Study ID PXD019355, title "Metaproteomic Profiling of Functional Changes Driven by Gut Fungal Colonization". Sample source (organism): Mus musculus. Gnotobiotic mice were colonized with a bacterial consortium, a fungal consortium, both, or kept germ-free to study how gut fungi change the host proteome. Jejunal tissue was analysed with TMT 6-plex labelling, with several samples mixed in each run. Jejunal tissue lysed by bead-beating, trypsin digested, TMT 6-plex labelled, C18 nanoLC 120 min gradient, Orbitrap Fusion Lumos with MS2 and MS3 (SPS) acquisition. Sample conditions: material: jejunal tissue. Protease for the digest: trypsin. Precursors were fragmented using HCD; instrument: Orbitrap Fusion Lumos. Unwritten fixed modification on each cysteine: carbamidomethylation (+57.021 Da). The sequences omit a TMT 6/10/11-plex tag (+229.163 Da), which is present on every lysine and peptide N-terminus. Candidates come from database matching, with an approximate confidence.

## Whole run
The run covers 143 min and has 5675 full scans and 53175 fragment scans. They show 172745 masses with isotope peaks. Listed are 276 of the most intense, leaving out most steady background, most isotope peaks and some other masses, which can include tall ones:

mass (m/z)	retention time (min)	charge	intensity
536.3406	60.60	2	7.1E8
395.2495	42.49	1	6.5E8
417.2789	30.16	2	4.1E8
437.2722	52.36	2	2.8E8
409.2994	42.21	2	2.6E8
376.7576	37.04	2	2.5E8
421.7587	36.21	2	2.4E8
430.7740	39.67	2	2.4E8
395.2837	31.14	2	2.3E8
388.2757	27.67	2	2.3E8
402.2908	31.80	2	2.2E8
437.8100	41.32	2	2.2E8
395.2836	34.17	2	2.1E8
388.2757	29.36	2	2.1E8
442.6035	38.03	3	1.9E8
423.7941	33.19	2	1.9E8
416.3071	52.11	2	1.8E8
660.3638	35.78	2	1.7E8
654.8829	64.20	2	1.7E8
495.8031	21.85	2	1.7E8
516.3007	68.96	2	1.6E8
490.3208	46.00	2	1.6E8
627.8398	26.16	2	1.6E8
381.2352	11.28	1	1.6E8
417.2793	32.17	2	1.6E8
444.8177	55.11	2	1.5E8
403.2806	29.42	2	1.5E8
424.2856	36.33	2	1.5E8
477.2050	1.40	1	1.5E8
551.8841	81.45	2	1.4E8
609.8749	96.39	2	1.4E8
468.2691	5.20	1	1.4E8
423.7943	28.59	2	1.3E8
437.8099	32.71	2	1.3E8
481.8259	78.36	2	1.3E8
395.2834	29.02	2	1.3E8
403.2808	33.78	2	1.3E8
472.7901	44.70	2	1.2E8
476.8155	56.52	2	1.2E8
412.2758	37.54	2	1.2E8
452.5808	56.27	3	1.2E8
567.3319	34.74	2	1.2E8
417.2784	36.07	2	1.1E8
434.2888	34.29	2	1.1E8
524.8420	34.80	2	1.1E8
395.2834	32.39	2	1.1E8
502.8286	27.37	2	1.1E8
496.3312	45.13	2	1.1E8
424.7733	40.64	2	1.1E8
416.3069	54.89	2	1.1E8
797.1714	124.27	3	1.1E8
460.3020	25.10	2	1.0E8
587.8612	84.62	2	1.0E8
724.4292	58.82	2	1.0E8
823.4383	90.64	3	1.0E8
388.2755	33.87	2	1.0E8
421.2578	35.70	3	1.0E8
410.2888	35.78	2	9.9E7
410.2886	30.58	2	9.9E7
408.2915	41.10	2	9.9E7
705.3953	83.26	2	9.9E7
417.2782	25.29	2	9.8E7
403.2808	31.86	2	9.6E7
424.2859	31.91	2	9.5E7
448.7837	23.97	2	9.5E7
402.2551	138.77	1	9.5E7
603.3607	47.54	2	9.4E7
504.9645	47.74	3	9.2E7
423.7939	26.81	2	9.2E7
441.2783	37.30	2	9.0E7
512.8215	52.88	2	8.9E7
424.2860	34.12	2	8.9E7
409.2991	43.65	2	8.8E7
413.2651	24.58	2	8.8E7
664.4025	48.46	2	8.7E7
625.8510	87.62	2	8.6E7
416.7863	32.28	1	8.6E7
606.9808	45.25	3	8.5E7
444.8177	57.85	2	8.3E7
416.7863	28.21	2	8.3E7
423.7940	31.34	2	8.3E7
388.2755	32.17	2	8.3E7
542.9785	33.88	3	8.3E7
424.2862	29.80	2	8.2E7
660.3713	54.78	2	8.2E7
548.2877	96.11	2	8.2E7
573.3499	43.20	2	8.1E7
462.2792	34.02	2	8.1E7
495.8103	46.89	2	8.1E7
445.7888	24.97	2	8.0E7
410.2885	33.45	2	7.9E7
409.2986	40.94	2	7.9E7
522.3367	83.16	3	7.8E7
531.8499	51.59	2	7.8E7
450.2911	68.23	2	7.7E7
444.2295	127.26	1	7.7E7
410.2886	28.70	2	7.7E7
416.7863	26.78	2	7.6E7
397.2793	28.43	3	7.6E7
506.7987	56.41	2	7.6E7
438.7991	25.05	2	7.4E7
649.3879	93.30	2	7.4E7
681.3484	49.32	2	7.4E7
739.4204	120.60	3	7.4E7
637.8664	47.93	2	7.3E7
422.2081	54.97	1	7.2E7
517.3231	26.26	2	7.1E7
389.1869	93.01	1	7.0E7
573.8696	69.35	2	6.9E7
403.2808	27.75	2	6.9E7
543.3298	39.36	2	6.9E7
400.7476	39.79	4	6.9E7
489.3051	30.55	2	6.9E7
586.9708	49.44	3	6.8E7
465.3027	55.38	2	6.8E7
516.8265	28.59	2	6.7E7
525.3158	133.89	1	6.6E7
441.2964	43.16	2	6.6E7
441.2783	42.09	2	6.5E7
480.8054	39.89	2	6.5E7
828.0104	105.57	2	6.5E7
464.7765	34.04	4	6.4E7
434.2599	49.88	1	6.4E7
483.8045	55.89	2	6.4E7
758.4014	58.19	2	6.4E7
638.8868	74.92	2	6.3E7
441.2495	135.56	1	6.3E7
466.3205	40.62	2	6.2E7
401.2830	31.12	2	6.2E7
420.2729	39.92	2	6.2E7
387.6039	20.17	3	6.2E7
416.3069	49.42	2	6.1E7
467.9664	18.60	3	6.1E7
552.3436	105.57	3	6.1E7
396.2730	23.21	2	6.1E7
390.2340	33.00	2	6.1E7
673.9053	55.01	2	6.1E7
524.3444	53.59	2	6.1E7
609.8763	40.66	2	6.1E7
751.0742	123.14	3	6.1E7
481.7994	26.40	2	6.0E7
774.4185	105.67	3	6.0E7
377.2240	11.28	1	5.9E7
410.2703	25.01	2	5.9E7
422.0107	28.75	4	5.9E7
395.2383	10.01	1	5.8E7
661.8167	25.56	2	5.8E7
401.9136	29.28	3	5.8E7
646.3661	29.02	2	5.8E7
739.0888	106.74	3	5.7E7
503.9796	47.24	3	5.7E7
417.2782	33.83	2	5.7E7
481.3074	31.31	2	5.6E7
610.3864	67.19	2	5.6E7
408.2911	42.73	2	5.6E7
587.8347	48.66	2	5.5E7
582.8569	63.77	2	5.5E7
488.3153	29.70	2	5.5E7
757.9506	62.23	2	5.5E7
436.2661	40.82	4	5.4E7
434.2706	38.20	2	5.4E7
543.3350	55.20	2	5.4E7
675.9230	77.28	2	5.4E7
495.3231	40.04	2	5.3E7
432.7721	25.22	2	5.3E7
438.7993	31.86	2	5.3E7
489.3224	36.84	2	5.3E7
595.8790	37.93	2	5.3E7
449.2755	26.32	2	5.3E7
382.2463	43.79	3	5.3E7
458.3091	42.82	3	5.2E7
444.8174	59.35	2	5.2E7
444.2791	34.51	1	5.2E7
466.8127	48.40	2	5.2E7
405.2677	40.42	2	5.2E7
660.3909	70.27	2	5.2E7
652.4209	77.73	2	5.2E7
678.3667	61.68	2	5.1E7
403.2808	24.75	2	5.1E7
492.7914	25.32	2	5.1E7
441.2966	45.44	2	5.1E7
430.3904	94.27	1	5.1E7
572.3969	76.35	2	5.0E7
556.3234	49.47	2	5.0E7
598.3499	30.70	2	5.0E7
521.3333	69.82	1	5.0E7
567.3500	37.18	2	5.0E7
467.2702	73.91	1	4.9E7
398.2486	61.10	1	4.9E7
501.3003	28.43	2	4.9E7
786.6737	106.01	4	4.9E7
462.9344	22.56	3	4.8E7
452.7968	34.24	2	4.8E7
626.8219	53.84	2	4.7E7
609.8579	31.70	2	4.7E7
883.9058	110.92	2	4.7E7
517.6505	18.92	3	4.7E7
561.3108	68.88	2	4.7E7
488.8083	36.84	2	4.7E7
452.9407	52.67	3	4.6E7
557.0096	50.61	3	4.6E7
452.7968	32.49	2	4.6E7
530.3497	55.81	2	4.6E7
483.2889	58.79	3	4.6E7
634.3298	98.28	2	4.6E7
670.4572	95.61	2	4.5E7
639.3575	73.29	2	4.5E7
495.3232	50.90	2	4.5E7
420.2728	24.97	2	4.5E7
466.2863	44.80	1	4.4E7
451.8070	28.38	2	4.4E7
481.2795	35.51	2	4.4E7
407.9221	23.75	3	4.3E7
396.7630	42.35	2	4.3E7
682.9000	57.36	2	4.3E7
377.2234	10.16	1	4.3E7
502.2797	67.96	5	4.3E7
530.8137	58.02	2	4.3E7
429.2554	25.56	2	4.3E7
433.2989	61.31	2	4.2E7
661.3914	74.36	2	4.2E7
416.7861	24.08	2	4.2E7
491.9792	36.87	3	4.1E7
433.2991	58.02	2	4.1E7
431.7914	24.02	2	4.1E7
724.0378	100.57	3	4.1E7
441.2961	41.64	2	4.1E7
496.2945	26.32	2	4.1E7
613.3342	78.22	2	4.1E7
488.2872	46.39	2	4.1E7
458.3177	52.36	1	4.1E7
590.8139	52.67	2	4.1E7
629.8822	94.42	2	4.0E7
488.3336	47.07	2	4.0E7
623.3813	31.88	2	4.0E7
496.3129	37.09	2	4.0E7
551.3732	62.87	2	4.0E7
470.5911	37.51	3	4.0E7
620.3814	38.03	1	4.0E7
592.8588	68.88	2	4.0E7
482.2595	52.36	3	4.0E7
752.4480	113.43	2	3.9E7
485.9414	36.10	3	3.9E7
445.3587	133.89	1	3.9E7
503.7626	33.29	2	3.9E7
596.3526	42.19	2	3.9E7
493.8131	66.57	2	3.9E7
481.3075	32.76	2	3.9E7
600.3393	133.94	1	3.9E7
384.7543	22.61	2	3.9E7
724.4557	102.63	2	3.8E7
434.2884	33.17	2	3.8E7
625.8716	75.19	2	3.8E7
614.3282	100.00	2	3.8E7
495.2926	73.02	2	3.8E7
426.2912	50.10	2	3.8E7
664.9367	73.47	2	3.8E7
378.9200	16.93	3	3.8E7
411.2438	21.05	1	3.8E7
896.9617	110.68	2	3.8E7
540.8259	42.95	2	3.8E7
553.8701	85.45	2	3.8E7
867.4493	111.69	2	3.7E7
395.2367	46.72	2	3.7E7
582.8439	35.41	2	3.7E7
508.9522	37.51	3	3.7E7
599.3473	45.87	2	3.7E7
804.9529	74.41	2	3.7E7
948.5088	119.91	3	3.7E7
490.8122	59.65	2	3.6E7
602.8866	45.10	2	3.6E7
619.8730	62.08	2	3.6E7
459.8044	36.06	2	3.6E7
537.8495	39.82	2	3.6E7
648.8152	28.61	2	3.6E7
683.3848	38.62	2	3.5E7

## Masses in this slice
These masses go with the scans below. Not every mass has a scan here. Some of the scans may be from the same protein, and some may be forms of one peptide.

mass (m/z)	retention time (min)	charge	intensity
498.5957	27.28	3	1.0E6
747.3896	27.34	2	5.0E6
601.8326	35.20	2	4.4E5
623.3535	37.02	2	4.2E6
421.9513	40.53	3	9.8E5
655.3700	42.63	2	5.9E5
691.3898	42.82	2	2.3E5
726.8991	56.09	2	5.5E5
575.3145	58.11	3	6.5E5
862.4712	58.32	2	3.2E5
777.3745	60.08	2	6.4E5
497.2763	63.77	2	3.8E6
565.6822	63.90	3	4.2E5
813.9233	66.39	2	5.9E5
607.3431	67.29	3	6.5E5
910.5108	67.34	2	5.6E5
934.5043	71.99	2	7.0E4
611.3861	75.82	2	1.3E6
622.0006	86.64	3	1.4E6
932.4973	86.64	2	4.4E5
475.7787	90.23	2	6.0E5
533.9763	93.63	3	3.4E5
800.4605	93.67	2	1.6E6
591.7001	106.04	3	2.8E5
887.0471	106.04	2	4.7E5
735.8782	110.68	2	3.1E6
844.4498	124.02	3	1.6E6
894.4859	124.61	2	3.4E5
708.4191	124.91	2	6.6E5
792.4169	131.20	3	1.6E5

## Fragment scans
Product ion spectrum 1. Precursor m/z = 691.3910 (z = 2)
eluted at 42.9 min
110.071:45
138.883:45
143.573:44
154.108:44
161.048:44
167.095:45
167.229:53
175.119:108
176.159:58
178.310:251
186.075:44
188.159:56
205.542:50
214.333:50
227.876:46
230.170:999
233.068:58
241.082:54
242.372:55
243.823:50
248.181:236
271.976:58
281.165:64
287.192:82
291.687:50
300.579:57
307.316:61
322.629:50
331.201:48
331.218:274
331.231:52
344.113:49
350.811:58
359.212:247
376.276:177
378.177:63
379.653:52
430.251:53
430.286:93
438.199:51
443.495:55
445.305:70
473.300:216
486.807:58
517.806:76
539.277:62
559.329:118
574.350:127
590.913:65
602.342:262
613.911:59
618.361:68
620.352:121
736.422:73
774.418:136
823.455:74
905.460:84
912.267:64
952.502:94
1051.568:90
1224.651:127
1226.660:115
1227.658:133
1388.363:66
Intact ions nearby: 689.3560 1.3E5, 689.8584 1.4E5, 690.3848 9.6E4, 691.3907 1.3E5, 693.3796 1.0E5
Assignment: TVESGAMTK - firm, 99%
Labelled peaks: tag ion (230.170), y4-H2O 2+ (331.201), b1 (331.218), y1 (376.276), b2 (430.286), b3 (559.329), y5 (736.422), b6 (774.418), y6 (823.455), b7 (905.460), y7 (952.502), y8 (1051.568)

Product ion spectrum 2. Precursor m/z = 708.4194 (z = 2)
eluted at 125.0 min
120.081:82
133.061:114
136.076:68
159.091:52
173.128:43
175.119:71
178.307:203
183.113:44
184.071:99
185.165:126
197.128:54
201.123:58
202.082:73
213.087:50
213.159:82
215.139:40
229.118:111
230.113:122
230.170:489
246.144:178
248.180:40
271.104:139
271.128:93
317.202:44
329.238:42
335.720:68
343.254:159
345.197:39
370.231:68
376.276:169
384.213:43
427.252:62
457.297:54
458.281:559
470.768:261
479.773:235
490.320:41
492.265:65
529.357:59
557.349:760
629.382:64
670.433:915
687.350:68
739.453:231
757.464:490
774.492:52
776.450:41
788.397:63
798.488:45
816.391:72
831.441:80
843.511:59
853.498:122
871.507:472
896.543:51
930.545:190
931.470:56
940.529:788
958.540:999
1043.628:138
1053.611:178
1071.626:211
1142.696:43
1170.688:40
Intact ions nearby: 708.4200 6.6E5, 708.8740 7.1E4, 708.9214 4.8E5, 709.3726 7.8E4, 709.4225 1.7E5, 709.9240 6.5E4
Assignment: LDVLSNSLVIN - firm, 99%
Labelled peaks: y1 (133.061), internal-LS-CO (173.128), internal-LS-H2O (183.113), internal-SN-H2O (184.071), internal-VL-CO (185.165), internal-LS (201.123), internal-SN (202.082), internal-VL (213.159), y2-NH3 (229.118), tag ion (230.170), y2 (246.144), b1 (343.254), b2 (458.281), a3 (529.357), b3 (557.349), b4 (670.433), b5-H2O (739.453), b5 (757.464), a6 (843.511), b6-H2O (853.498), b6 (871.507), a7 (930.545), b7-H2O (940.529), b7 (958.540), a8 (1043.628), b8-H2O (1053.611), b8 (1071.626), a9 (1142.696), b9 (1170.688)

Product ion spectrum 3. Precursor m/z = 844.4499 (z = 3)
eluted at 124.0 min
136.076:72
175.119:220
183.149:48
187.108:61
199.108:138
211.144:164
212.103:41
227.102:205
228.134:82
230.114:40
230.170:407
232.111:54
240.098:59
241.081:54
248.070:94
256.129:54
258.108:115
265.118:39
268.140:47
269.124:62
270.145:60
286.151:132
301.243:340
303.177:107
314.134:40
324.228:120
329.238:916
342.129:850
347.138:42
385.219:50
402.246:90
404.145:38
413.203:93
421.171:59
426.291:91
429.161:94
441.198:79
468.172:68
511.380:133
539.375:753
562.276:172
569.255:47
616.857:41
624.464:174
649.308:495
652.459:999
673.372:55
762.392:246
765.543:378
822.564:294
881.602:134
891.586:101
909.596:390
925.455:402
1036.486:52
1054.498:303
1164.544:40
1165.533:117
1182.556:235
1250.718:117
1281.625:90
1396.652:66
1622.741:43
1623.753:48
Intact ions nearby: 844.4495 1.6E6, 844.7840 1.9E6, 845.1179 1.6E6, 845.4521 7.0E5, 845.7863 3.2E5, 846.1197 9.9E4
Assignment: VPLILGSPEDVQEYLSCVQR - firm, 99%
Labelled peaks: imm. Y (136.076), y1 (175.119), internal-PL-CO (183.149), internal-PE-CO (199.108), internal-PL (211.144), internal-PE (227.102), internal-VQ (228.134), internal-QE-CO (230.114), tag ion (230.170), internal-QE-H2O (240.098), internal-SC (248.070), internal-QE (258.108), y2-NH3 (286.151), a1 (301.243), y2 (303.177), internal-SPE (314.134), internal-PLI (324.228), b1 (329.238), internal-PED (342.129), internal-SCV (347.138), y3-NH3 (385.219), y3 (402.246), internal-QEY (421.171), b2 (426.291), internal-SPED (429.161), internal-PEDV (441.198), a3 (511.380), b3 (539.375), y4 (562.276), internal-PEDVQ (569.255), a4 (624.464), y5 (649.308), b4 (652.459), y6 (762.392), b5 (765.543), b6 (822.564), a7 (881.602), b7-H2O (891.586), b7 (909.596), y7 (925.455), y8-H2O (1036.486), y8 (1054.498), y9-H2O (1164.544), y9-NH3 (1165.533), y9 (1182.556), b10 (1250.718), y10 (1281.625), y11 (1396.652), y13 (1622.741), y13 13C (1623.753)

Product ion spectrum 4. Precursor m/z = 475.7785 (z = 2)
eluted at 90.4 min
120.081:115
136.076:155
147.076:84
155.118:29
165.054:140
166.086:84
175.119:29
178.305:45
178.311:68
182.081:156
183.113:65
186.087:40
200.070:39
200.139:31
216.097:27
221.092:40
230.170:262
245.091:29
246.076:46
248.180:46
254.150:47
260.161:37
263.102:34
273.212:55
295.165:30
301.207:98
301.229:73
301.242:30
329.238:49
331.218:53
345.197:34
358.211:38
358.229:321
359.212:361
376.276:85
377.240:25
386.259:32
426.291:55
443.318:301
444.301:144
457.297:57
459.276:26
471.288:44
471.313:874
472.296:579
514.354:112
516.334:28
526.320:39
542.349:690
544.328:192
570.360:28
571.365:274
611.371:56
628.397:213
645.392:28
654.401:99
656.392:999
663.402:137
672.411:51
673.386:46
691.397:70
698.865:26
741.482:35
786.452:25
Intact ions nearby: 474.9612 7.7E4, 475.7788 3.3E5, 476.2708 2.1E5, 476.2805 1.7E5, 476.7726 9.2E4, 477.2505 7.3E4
Assignment: AGLANLY - firm, 98%
Labelled peaks: imm. Y (136.076), y1 (182.081), internal-AN (186.087), tag ion (230.170), a1 (273.212), y2 (295.165), b1 (301.207), b2 (358.229), a3 (443.318), b3 (471.313), a4 (514.354), b4 (542.349), a5 (628.397), b5 (656.392)

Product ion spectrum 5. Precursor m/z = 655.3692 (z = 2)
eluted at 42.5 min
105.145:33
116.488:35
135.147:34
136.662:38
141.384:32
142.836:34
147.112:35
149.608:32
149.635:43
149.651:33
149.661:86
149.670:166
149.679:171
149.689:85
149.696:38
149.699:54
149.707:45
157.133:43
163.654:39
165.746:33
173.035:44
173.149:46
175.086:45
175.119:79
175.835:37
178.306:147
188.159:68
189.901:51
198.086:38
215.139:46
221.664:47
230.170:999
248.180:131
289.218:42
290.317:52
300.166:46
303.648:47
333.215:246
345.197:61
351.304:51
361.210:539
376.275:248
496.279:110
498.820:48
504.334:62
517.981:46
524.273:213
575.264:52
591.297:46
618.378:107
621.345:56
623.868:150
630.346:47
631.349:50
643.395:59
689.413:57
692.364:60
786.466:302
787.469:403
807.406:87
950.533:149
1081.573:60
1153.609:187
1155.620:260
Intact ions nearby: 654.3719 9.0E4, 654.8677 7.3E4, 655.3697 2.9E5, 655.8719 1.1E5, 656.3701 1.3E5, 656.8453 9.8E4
Assignment: MYPANQK - firm, 99%
Labelled peaks: tag ion (230.170), a1 (333.215), b1 (361.210), y1 (376.275), a2 (496.279), y2 (504.334), b2 (524.273), y3 (618.378), y4 (689.413), b4 (692.364), y5 (786.466)

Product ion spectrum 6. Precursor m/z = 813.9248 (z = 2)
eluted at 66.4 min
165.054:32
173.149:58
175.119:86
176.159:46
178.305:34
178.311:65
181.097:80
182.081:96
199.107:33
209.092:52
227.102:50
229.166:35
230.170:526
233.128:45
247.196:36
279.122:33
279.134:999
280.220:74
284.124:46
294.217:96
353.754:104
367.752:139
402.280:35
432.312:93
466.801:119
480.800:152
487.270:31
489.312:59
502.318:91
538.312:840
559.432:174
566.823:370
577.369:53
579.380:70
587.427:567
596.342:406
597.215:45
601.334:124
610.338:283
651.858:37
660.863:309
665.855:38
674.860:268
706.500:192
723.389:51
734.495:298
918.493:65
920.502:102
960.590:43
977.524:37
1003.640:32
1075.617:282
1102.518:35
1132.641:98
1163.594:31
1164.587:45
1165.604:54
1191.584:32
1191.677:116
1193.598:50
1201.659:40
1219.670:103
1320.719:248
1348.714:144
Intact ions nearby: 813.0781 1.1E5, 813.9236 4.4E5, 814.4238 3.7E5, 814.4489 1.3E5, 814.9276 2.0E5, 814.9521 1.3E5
Assignment: KFPEDGSEPY - firm, 99%
Labelled peaks: y1 (182.081), internal-PE-CO (199.107), internal-PE-H2O (209.092), internal-PE (227.102), tag ion (230.170), y2 (279.134), b5 2+ (538.312), a1 (559.432), b6 2+ (566.823), b1 (587.427), b7-H2O 2+ (601.334), b7 2+ (610.338), b8-H2O 2+ (665.855), b8 2+ (674.860), a2 (706.500), b9 2+ (723.389), b2 (734.495), b4 (960.590), b5 (1075.617), b6 (1132.641), a7 (1191.677), b7-H2O (1201.659), b7 (1219.670), a8 (1320.719), b8 (1348.714)

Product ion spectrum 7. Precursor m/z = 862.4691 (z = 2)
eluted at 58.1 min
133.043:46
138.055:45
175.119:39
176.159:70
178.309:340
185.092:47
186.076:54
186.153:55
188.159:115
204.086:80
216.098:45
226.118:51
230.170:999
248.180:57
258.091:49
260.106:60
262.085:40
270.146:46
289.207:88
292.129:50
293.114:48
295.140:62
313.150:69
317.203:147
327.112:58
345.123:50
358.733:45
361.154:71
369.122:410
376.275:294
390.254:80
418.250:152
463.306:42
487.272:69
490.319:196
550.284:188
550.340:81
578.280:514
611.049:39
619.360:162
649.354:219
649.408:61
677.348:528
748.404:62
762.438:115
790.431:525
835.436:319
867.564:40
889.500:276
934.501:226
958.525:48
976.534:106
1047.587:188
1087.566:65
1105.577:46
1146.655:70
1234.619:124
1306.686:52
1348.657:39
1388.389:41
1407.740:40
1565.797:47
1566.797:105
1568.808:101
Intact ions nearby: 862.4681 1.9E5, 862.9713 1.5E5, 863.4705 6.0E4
Assignment: STCVLVSEENK - firm, 99%
Labelled peaks: imm. C(cam) (133.043), tag ion (230.170), internal-CV (260.106), internal-TC (262.085), a1 (289.207), b1 (317.203), internal-TCV (361.154), y1 (376.275), a2 (390.254), b2 (418.250), y2 (490.319), a3 (550.284), b3 (578.280), y3 (619.360), a4 (649.354), b4 (677.348), y4 (748.404), a5 (762.438), b5 (790.431), y5 (835.436), b6 (889.500), y6 (934.501), b7-H2O (958.525), b7 (976.534), y7 (1047.587), b8-H2O (1087.566), b8 (1105.577), y8 (1146.655), b9 (1234.619), y9 (1306.686), b10 (1348.657), y10 (1407.740)

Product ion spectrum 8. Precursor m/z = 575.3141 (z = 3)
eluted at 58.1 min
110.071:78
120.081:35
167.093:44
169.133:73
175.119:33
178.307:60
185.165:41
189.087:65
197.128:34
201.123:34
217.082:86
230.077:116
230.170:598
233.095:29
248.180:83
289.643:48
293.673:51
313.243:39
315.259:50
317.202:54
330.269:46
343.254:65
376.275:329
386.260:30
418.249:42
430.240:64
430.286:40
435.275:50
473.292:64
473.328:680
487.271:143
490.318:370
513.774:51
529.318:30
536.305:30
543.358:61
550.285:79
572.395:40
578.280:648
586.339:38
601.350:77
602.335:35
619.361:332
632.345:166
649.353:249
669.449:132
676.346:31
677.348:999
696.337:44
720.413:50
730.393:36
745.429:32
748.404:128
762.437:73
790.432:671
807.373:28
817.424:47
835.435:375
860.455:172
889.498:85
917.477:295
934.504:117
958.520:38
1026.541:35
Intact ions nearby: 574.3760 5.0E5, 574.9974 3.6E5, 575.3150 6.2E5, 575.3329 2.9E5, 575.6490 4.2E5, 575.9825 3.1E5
The same neutral mass as scan 7, in a different charge state and at about the same time. Recurring here: that scan's b5, b6, y1, y2, y3, y4, y5 and y6.
Assignment: STCVLVSEENK - firm, 99%
Labelled peaks: internal-SE-CO (189.087), internal-SE (217.082), tag ion (230.170), b1 (317.202), y1 (376.275), b2 (418.249), y2-NH3 (473.292), y2 (490.318), a3 (550.285), b3 (578.280), y3-H2O (601.350), y3-NH3 (602.335), y3 (619.361), a4 (649.353), b4 (677.348), y4-H2O (730.393), y4 (748.404), a5 (762.437), b5 (790.432), y5-H2O (817.424), y5 (835.435), b6 (889.498), y6-NH3 (917.477), y6 (934.504), b7-H2O (958.520)

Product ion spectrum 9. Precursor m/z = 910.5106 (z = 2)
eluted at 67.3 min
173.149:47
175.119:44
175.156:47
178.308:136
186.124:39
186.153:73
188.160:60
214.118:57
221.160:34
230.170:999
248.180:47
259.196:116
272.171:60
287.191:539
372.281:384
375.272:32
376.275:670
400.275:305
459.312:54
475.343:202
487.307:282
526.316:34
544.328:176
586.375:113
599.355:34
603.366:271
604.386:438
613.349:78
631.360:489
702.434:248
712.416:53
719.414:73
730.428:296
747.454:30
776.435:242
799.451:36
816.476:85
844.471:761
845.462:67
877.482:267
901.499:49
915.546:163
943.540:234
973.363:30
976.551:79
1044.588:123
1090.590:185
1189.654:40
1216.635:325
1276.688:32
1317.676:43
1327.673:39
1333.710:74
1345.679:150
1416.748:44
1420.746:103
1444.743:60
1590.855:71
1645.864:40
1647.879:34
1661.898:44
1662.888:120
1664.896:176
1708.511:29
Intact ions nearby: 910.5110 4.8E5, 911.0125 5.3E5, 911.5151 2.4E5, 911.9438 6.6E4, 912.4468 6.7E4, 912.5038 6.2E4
Assignment: GISGSVNVTGDEVK - firm, 99%
Labelled peaks: internal-VN-CO (186.124), internal-VN (214.118), tag ion (230.170), a1 (259.196), b1 (287.191), a2 (372.281), y1 (376.275), b2 (400.275), a3 (459.312), y2 (475.343), b3 (487.307), b4-H2O (526.316), b4 (544.328), y3-H2O (586.375), a5 (603.366), y3 (604.386), b5-H2O (613.349), b5 (631.360), a6 (702.434), b6-H2O (712.416), y4 (719.414), b6 (730.428), y5 (776.435), a7 (816.476), b7 (844.471), y6 (877.482), p-H2O 2+ (901.499), a8 (915.546), b8 (943.540), y7 (976.551), b9 (1044.588), y8 (1090.590), y9 (1189.654), b11 (1216.635), y10 (1276.688), a12 (1317.676), b12-H2O (1327.673), y11 (1333.710), b12 (1345.679), a13 (1416.748), y12 (1420.746), b13 (1444.743)

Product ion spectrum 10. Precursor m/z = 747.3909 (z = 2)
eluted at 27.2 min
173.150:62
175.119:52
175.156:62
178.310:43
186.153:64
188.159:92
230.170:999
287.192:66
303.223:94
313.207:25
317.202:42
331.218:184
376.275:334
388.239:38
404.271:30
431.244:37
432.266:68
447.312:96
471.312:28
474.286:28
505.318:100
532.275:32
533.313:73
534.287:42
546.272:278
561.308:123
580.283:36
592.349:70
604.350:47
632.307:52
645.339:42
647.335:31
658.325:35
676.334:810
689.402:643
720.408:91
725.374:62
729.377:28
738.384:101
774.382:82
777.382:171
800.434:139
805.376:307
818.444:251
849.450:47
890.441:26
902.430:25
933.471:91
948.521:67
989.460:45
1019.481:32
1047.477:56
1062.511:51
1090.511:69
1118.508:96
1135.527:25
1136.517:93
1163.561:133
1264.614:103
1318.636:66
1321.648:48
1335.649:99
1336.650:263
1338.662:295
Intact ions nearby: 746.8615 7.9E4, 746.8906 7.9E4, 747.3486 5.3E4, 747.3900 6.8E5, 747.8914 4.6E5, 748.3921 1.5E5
Assignment: TTEDEPSEK - firm, 99%
Labelled peaks: tag ion (230.170), a1 (303.223), b1 (331.218), y1 (376.275), a2 (404.271), b2 (432.266), y2 (505.318), a3 (533.313), b3 (561.308), y3 (592.349), b4-H2O (658.325), b4 (676.334), y4 (689.402), p-H2O 2+ (738.384), a5 (777.382), y5-H2O (800.434), b5 (805.376), y5 (818.444), b6 (902.430), y6 (933.471), b7 (989.460), y7 (1062.511), a8 (1090.511), b8 (1118.508), y8 (1163.561)

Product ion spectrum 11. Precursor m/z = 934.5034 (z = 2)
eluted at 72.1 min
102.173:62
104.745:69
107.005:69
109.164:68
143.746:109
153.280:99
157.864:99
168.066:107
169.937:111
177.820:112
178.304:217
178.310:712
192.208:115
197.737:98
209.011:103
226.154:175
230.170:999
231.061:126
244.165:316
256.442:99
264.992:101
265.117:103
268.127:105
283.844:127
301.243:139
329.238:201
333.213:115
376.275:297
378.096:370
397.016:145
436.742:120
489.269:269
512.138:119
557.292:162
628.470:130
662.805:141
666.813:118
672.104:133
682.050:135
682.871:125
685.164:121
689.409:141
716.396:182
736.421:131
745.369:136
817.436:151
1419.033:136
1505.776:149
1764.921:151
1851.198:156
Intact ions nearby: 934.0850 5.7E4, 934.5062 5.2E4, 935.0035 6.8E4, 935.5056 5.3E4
Relative to scan 1, the neutral mass is about 486.22 Da heavier. Shared peaks include that scan's y1 and y5. Shifted by that mass: scan 1's b1 to 817.436 (b5 here).
Assignment: VCVQTVESGAMTK - fair, 80% or something else - speculative, 20%
Labelled peaks: tag ion (230.170), a1 (301.243), b1 (329.238), y1 (376.275), b2 (489.269), b4 (716.396), y5 (736.421), b5 (817.436)

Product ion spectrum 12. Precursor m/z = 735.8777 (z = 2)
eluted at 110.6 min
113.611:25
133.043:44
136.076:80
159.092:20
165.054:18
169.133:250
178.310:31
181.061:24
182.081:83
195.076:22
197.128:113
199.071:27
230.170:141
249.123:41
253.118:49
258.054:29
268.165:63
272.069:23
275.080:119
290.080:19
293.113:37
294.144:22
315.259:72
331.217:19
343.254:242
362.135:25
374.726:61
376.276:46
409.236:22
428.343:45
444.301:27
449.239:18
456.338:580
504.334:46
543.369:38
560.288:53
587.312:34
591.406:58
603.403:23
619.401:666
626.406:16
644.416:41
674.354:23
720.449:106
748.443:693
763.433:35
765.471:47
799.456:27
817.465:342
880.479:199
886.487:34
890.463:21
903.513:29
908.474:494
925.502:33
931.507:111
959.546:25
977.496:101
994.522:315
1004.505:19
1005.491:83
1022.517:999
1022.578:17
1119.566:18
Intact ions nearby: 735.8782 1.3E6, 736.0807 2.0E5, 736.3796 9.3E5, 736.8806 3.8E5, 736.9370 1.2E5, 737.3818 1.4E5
Assignment: LLYECNPVAY - firm, 99%
Labelled peaks: imm. C(cam) (133.043), imm. Y (136.076), internal-PV-CO (169.133), y1 (182.081), internal-PV (197.128), tag ion (230.170), y2 (253.118), internal-PVA (268.165), internal-EC-H2O (272.069), internal-CN (275.080), internal-EC (290.080), internal-YE (293.113), a1 (315.259), b1 (343.254), a2 (428.343), y4 (449.239), b2 (456.338), a3 (591.406), b3 (619.401), a4 (720.449), b4 (748.443), a5 (880.479), b5-H2O (890.463), b5 (908.474), a6 (994.522), b6-H2O (1004.505), b6-NH3 (1005.491), b6 (1022.517), b7 (1119.566)

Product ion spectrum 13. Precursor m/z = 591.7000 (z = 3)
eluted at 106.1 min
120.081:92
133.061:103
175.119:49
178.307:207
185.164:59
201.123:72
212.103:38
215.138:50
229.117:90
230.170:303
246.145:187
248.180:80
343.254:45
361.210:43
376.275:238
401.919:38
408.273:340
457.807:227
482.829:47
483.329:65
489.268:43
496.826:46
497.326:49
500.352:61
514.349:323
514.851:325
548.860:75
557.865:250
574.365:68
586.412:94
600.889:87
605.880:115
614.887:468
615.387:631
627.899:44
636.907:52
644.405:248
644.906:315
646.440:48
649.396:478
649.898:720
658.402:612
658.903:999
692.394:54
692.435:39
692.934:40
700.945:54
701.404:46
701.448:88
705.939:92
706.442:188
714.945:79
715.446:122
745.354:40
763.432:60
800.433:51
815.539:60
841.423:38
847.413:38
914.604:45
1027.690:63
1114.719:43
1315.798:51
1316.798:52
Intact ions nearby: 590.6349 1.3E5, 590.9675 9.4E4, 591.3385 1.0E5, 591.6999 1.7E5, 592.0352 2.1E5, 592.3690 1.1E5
Relative to scan 2, the neutral mass is about 357.25 Da heavier. Recurring here: that scan's y1 and y2. Moved by the same mass: scan 2's b2 to 815.539 (b3 here), b3 to 914.604 (b4 here), b4 to 1027.690 (b5 here), b5 to 1114.719 (b6 here), b7 to 1315.798 (b8 here).
Assignment: KLDVLSNSLVIN - firm, 99%
Labelled peaks: y1 (133.061), internal-LS (201.123), y2-NH3 (229.117), tag ion (230.170), y2 (246.145), b3 2+ (408.273), b4 2+ (457.807), b5 2+ (514.349), b5 2+ 13C (514.851), b6-H2O 2+ (548.860), b6 2+ (557.865), b7-H2O 2+ (605.880), b7 2+ (614.887), b7 2+ 13C (615.387), b8-H2O 2+ (649.396), b8-H2O 2+ 13C (649.898), b8 2+ (658.402), b9-H2O 2+ (705.939), b9 2+ (714.945), b9 2+ 13C (715.446), b3 (815.539), b4 (914.604), b5 (1027.690), b6 (1114.719), b8 (1315.798), b8 13C (1316.798)

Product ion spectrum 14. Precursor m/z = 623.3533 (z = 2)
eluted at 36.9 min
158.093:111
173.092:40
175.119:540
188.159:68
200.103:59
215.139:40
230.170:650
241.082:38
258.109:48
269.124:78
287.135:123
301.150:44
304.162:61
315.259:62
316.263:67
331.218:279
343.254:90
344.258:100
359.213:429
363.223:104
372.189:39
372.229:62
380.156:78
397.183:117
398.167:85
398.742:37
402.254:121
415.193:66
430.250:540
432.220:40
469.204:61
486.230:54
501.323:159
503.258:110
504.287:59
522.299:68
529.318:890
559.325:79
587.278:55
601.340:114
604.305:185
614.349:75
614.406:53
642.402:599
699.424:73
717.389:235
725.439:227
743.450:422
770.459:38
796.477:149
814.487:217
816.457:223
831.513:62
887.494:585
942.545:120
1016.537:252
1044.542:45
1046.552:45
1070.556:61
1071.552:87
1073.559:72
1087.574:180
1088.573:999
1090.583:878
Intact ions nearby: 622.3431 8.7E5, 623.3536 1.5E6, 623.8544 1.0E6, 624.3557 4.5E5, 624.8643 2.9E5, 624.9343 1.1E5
Assignment: EAVITAQER - firm, 99%
Labelled peaks: y1-NH3 (158.093), internal-TA (173.092), y1 (175.119), internal-AQ (200.103), internal-IT (215.139), tag ion (230.170), internal-QE (258.109), y2-NH3 (287.135), internal-TAQ (301.150), y2 (304.162), a1 (331.218), b1 (359.213), a2 (402.254), y3-NH3 (415.193), b2 (430.250), y3 (432.220), y4-NH3 (486.230), a3 (501.323), y4 (503.258), b3 (529.318), y5-NH3 (587.278), y5 (604.305), p-H2O 2+ (614.349), a4 (614.406), b4 (642.402), y6 (717.389), b5-H2O (725.439), b5 (743.450), b6-H2O (796.477), b6 (814.487), y7 (816.457), y8 (887.494), b7 (942.545)

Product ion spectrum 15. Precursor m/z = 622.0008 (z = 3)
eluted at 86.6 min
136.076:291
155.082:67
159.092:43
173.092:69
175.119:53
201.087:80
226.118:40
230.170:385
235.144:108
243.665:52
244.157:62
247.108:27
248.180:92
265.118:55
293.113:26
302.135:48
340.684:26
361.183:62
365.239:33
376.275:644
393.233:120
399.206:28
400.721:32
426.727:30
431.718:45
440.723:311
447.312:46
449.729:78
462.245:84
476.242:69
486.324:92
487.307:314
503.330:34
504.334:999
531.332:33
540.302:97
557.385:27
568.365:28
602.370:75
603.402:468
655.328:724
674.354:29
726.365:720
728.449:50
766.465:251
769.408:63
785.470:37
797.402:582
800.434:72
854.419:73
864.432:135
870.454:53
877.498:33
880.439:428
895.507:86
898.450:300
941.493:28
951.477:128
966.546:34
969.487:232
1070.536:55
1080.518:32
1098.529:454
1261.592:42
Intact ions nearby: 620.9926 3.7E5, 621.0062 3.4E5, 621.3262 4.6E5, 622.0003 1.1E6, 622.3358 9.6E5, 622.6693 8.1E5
Assignment: YFDAATAEYVQK - firm, 99%
Labelled peaks: imm. Y (136.076), internal-AT-H2O (155.082), internal-AT (173.092), internal-AE (201.087), tag ion (230.170), y2-NH3 2+ (244.157), internal-EY-CO (265.118), internal-EY (293.113), internal-TAE (302.135), a1 (365.239), y1 (376.275), b1 (393.233), y2-H2O (486.324), y2-NH3 (487.307), y2 (504.334), b2 (540.302), y3 (603.402), b3 (655.328), b4 (726.365), y4 (766.465), a5 (769.408), b5 (797.402), a6 (870.454), y5-H2O (877.498), b6-H2O (880.439), y5 (895.507), b6 (898.450), a7 (941.493), b7-H2O (951.477), y6 (966.546), b7 (969.487), a8 (1070.536), b8-H2O (1080.518), b8 (1098.529), b9 (1261.592)

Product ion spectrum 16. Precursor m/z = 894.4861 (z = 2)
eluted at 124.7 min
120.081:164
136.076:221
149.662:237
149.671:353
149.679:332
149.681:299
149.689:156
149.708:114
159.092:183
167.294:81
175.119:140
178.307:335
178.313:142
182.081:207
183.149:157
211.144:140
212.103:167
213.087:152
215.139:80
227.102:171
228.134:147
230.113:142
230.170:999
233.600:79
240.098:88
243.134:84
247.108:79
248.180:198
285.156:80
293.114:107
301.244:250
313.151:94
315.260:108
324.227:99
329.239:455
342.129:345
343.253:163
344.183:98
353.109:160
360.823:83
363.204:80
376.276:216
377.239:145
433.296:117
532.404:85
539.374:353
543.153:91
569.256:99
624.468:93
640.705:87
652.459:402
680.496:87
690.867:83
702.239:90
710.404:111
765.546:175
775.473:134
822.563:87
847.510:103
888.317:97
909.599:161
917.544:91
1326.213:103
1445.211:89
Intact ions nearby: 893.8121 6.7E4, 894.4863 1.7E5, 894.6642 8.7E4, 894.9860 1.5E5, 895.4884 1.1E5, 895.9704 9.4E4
Relative to scan 3, this peptide measures about 743.37 Da lighter. Recurring here: that scan's b1, b3, b4, b5, b6 and b7. Moved by the same mass: scan 3's y7 to 182.081 (y1 here).
Assignment: VPLILGSPEDVQEY - firm, 99%
Labelled peaks: imm. Y (136.076), y1 (182.081), tag ion (230.170), y2-H2O (293.114), a1 (301.244), internal-PLI (324.227), b1 (329.239), internal-PED (342.129), b3 (539.374), internal-PEDVQ (569.256), a4 (624.468), b4 (652.459), b5 (765.546), b6 (822.563), b7 (909.599)

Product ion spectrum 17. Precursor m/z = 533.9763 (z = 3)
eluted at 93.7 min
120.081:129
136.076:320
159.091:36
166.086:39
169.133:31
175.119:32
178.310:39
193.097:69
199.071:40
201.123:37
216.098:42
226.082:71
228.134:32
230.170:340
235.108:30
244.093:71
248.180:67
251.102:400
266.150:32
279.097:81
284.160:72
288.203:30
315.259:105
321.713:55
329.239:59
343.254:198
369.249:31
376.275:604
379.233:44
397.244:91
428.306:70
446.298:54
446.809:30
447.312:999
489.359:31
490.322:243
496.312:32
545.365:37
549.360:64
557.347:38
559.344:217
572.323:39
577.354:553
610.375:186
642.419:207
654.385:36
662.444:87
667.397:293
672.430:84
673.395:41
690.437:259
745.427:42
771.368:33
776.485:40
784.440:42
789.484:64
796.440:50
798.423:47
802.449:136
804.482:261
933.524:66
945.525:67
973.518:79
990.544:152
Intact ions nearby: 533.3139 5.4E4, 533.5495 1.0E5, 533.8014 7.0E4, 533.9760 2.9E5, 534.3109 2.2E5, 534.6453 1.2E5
Assignment: IFSLNEGYAK - firm, 99%
Labelled peaks: imm. F (120.081), imm. Y (136.076), internal-SL (201.123), internal-NE-CO (216.098), internal-NE-H2O (226.082), internal-LN (228.134), tag ion (230.170), internal-FS (235.108), internal-NE (244.093), a1 (315.259), b1 (343.254), y1 (376.275), y2 (447.312), b2 (490.322), a3 (549.360), b3-H2O (559.344), b3 (577.354), y3 (610.375), a4 (662.444), y4 (667.397), b4-H2O (672.430), b4 (690.437), a5 (776.485), y5 (796.440), b5 (804.482), b6 (933.524), b7-NH3 (973.518), b7 (990.544)

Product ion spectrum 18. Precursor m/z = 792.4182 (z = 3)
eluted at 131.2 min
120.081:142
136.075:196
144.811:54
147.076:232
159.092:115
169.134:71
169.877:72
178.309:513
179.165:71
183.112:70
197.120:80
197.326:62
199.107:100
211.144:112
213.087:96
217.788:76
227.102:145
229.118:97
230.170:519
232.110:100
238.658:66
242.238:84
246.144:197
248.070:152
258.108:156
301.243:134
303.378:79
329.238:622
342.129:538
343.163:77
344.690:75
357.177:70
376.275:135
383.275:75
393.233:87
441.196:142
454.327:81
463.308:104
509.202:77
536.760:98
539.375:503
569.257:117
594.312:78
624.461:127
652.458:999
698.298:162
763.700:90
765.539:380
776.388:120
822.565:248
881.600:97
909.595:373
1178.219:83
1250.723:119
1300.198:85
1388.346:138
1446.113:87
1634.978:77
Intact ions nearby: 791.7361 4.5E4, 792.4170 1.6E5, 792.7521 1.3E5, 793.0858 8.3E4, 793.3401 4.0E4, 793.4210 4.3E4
Against scan 3, the neutral mass is about 156.10 Da lighter. The peaks in common include that scan's b1, b3, b4, b5, b6, b7 and b10. Shifted by that mass: that scan's y3 to 246.144 (y2 here).
Assignment: VPLILGSPEDVQEYLSCVQ - firm, 99%
Labelled peaks: imm. Y (136.075), y1 (147.076), internal-PE-CO (199.107), internal-PL (211.144), internal-PE (227.102), y2-NH3 (229.118), tag ion (230.170), y2 (246.144), internal-SC (248.070), internal-QE (258.108), a1 (301.243), b1 (329.238), internal-PED (342.129), internal-DVQ (343.163), internal-VQE (357.177), internal-PEDV (441.196), b3 (539.375), internal-PEDVQ (569.257), a4 (624.461), b4 (652.458), internal-PEDVQE (698.298), b5 (765.539), b6 (822.565), a7 (881.600), b7 (909.595), b10 (1250.723)

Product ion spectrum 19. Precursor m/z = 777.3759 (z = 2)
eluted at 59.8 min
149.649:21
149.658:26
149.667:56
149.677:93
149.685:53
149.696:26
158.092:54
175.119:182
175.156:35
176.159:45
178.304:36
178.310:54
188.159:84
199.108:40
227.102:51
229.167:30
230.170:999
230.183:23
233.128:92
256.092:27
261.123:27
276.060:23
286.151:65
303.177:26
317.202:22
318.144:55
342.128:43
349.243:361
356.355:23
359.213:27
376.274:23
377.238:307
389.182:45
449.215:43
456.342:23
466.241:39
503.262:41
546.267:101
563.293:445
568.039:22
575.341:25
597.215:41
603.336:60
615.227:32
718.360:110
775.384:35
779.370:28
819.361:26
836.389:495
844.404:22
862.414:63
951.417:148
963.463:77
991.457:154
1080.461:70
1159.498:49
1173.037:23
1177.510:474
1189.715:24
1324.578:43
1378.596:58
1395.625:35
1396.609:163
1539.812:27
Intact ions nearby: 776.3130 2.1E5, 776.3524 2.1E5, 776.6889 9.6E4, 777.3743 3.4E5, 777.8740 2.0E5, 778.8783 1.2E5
Assignment: FPEDGSEPYGAR - firm, 99%
Labelled peaks: y1-NH3 (158.092), y1 (175.119), internal-PE-CO (199.108), internal-PE (227.102), tag ion (230.170), internal-PY-CO (233.128), internal-PY (261.123), y3-NH3 (286.151), y3 (303.177), internal-PYG (318.144), internal-PED (342.128), a1 (349.243), b1 (377.238), internal-PYGA (389.182), y4-NH3 (449.215), y4 (466.241), y5-NH3 (546.267), y5 (563.293), a3 (575.341), b3 (603.336), internal-PEDGSE (615.227), b4 (718.360), b5 (775.384), y7 (779.370), y8-NH3 (819.361), y8 (836.389), b6-H2O (844.404), b6 (862.414), y9 (951.417), a7 (963.463), b7 (991.457), y10 (1080.461), y11-H2O (1159.498), y11 (1177.510)

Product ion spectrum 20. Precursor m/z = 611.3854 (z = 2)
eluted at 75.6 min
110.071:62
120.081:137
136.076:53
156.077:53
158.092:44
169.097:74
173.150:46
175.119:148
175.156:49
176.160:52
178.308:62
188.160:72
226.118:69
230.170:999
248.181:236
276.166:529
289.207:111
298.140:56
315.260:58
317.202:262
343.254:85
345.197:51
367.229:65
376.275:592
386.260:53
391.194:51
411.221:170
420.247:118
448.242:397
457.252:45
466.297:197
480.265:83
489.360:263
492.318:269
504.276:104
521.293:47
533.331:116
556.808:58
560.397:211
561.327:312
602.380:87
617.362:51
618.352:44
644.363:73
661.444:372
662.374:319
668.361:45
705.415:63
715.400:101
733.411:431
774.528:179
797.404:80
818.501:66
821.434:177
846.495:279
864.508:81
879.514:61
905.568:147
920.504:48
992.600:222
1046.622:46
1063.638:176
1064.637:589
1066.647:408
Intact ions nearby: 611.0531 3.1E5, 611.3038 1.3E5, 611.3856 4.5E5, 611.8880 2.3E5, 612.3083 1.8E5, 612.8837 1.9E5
Assignment: SMLTAIK - firm, 99%
Labelled peaks: tag ion (230.170), a1 (289.207), b1 (317.202), y1 (376.275), a2 (420.247), b2 (448.242), y2 (489.360), a3 (533.331), y3 (560.397), b3 (561.327), p-H2O 2+ (602.380), b4-H2O (644.363), y4 (661.444), b4 (662.374), a5 (705.415), b5-H2O (715.400), b5 (733.411), y5 (774.528), a6 (818.501), b6 (846.495), y6 (905.568)

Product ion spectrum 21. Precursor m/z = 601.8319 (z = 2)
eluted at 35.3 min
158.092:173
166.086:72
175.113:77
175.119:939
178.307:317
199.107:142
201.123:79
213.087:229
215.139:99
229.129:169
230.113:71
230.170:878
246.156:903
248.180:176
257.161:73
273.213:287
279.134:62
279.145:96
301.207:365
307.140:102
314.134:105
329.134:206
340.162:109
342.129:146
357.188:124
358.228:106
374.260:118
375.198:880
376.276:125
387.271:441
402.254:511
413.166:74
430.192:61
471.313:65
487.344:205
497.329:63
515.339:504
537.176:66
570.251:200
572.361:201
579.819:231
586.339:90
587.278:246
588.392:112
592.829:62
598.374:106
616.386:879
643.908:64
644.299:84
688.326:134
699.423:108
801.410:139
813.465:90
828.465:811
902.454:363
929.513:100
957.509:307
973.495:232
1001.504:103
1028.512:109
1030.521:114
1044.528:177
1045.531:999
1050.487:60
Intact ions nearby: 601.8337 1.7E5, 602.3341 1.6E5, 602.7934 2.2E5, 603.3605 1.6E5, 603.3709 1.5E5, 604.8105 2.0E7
Assignment: ATITPDEAR - firm, 99%
Labelled peaks: y1-NH3 (158.092), y1 (175.119), internal-TP (199.107), internal-PD (213.087), internal-TI (215.139), y2-NH3 (229.129), tag ion (230.170), y2 (246.156), a1 (273.213), b1 (301.207), internal-TPD (314.134), internal-PDE (342.129), y3-H2O (357.188), a2 (374.260), y3 (375.198), b2 (402.254), internal-PDEA (413.166), a3 (487.344), b3-H2O (497.329), b3 (515.339), y5-NH3 (570.251), y5 (587.278), a4 (588.392), p-H2O 2+ (592.829), b4-H2O (598.374), b4 (616.386), y6 (688.326), y7 (801.410), b6 (828.465), y8 (902.454), a7 (929.513), b7 (957.509)

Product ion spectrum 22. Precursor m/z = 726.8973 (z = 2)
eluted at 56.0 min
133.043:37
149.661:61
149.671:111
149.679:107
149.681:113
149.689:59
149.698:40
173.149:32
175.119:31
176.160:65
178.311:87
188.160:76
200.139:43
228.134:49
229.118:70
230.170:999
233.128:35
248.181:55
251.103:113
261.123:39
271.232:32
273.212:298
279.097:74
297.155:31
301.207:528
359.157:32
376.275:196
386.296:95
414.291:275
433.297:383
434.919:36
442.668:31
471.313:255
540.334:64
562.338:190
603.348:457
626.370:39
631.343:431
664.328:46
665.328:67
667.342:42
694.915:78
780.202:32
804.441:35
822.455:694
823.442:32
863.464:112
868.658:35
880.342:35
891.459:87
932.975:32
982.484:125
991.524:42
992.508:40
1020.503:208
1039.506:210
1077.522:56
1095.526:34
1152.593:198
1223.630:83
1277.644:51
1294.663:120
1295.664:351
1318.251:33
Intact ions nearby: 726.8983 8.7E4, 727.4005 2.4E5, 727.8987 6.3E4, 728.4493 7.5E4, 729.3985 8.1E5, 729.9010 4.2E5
Assignment: ALGCPYEGK - firm, 99%
Labelled peaks: imm. C(cam) (133.043), tag ion (230.170), internal-PY-CO (233.128), internal-PY (261.123), a1 (273.212), b1 (301.207), y1 (376.275), a2 (386.296), b2 (414.291), y2 (433.297), b3 (471.313), y3 (562.338), a4 (603.348), b4 (631.343), y5-H2O (804.441), y5 (822.455), a6 (863.464), b6 (891.459), y6 (982.484), a7 (992.508), b7 (1020.503), y7 (1039.506), b8 (1077.522), y8 (1152.593)

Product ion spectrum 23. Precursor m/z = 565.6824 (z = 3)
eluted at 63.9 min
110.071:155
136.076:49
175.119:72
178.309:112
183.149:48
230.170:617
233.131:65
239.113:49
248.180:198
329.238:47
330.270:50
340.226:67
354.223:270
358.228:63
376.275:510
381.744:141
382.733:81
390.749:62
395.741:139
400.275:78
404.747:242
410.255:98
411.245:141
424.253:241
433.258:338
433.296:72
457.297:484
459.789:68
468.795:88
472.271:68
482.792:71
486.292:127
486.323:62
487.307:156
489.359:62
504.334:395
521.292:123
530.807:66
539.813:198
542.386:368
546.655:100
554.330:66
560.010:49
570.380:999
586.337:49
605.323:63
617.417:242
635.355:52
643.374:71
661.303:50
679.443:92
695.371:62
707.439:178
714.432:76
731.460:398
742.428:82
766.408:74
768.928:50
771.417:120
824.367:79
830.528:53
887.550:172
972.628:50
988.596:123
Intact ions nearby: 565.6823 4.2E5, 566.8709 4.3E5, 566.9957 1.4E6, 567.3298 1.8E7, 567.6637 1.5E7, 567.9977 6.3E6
Assignment: GLGIHTGVNLQK - firm, 99%
Labelled peaks: imm. H (110.071), tag ion (230.170), internal-HT (239.113), b5 2+ (354.223), y1 (376.275), b6-H2O 2+ (395.741), b2 (400.275), b6 2+ (404.747), b7-H2O 2+ (424.253), b7 2+ (433.258), b3 (457.297), b8 2+ (482.792), y7-NH3 2+ (486.292), y2-H2O (486.323), y2-NH3 (487.307), y2 (504.334), b9-H2O 2+ (530.807), b9 2+ (539.813), a4 (542.386), y8-H2O 2+ (554.330), p-NH3 3+ (560.010), b4 (570.380), y3 (617.417), a5 (679.443), b5 (707.439), y4-NH3 (714.432), y4 (731.460), y5 (830.528), y6 (887.550), y7 (988.596)

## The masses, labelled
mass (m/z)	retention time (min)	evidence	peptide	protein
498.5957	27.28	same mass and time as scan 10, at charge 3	TTEDEPSEK	Fbp2
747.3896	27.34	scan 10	TTEDEPSEK	Fbp2
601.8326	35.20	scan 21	ATITPDEAR	Idh2
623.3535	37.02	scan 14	EAVITAQER	Fbp2
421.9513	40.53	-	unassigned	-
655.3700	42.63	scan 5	MYPANQK	Fbp2
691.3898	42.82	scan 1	TVESGAMTK	Idh2
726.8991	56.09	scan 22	ALGCPYEGK	Hmgcl
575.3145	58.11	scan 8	STCVLVSEENK	Fbp2
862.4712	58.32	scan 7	STCVLVSEENK	Fbp2
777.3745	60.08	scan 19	FPEDGSEPYGAR	Fbp2
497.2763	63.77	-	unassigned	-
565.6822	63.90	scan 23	GLGIHTGVNLQK	Hmgcl
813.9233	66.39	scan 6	KFPEDGSEPY	Fbp2
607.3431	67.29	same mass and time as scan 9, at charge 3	GISGSVNVTGDEVK	Fbp2
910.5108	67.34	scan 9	GISGSVNVTGDEVK	Fbp2
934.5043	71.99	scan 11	VCVQTVESGAMTK (uncertain)	Idh2, if the peptide is right
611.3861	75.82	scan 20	SMLTAIK	Fbp2
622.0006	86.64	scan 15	YFDAATAEYVQK	Fbp2
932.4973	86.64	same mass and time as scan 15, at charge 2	YFDAATAEYVQK	Fbp2
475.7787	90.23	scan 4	AGLANLY	Fbp2
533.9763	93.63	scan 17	IFSLNEGYAK	Fbp2
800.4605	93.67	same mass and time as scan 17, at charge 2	IFSLNEGYAK	Fbp2
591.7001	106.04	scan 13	KLDVLSNSLVIN	Fbp2
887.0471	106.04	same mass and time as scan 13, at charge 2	KLDVLSNSLVIN	Fbp2
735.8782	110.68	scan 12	LLYECNPVAY	Fbp2
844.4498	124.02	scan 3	VPLILGSPEDVQEYLSCVQR	Fbp2
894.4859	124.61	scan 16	VPLILGSPEDVQEY	Fbp2
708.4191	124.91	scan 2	LDVLSNSLVIN	Fbp2
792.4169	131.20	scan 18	VPLILGSPEDVQEYLSCVQ	Fbp2

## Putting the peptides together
- Scans 1 and 21: 2 peptides of Isocitrate dehydrogenase [NADP], mitochondrial (Idh2, P54071). These scans cover residues 114-122 and 405-413 of its 452 residues. Scan 11 may belong here too.
- Scans 2, 3, 4, 5, 6, 7, 8, 9, 10, 12, 13, 14, 15, 16, 17, 18, 19 and 20: 17 peptides of Fructose-1,6-bisphosphatase isozyme 2 (Fbp2, P70695). These scans cover residues 37-43, 52-84, 91-110, 143-151, 209-230, 232-244, 264-270, 278-287 and 315-334 of its 339 residues.
- Scans 22 and 23: 2 peptides of Hydroxymethylglutaryl-CoA lyase, mitochondrial (Hmgcl, P38060). These scans cover residues 171-179 and 287-298 of its 325 residues.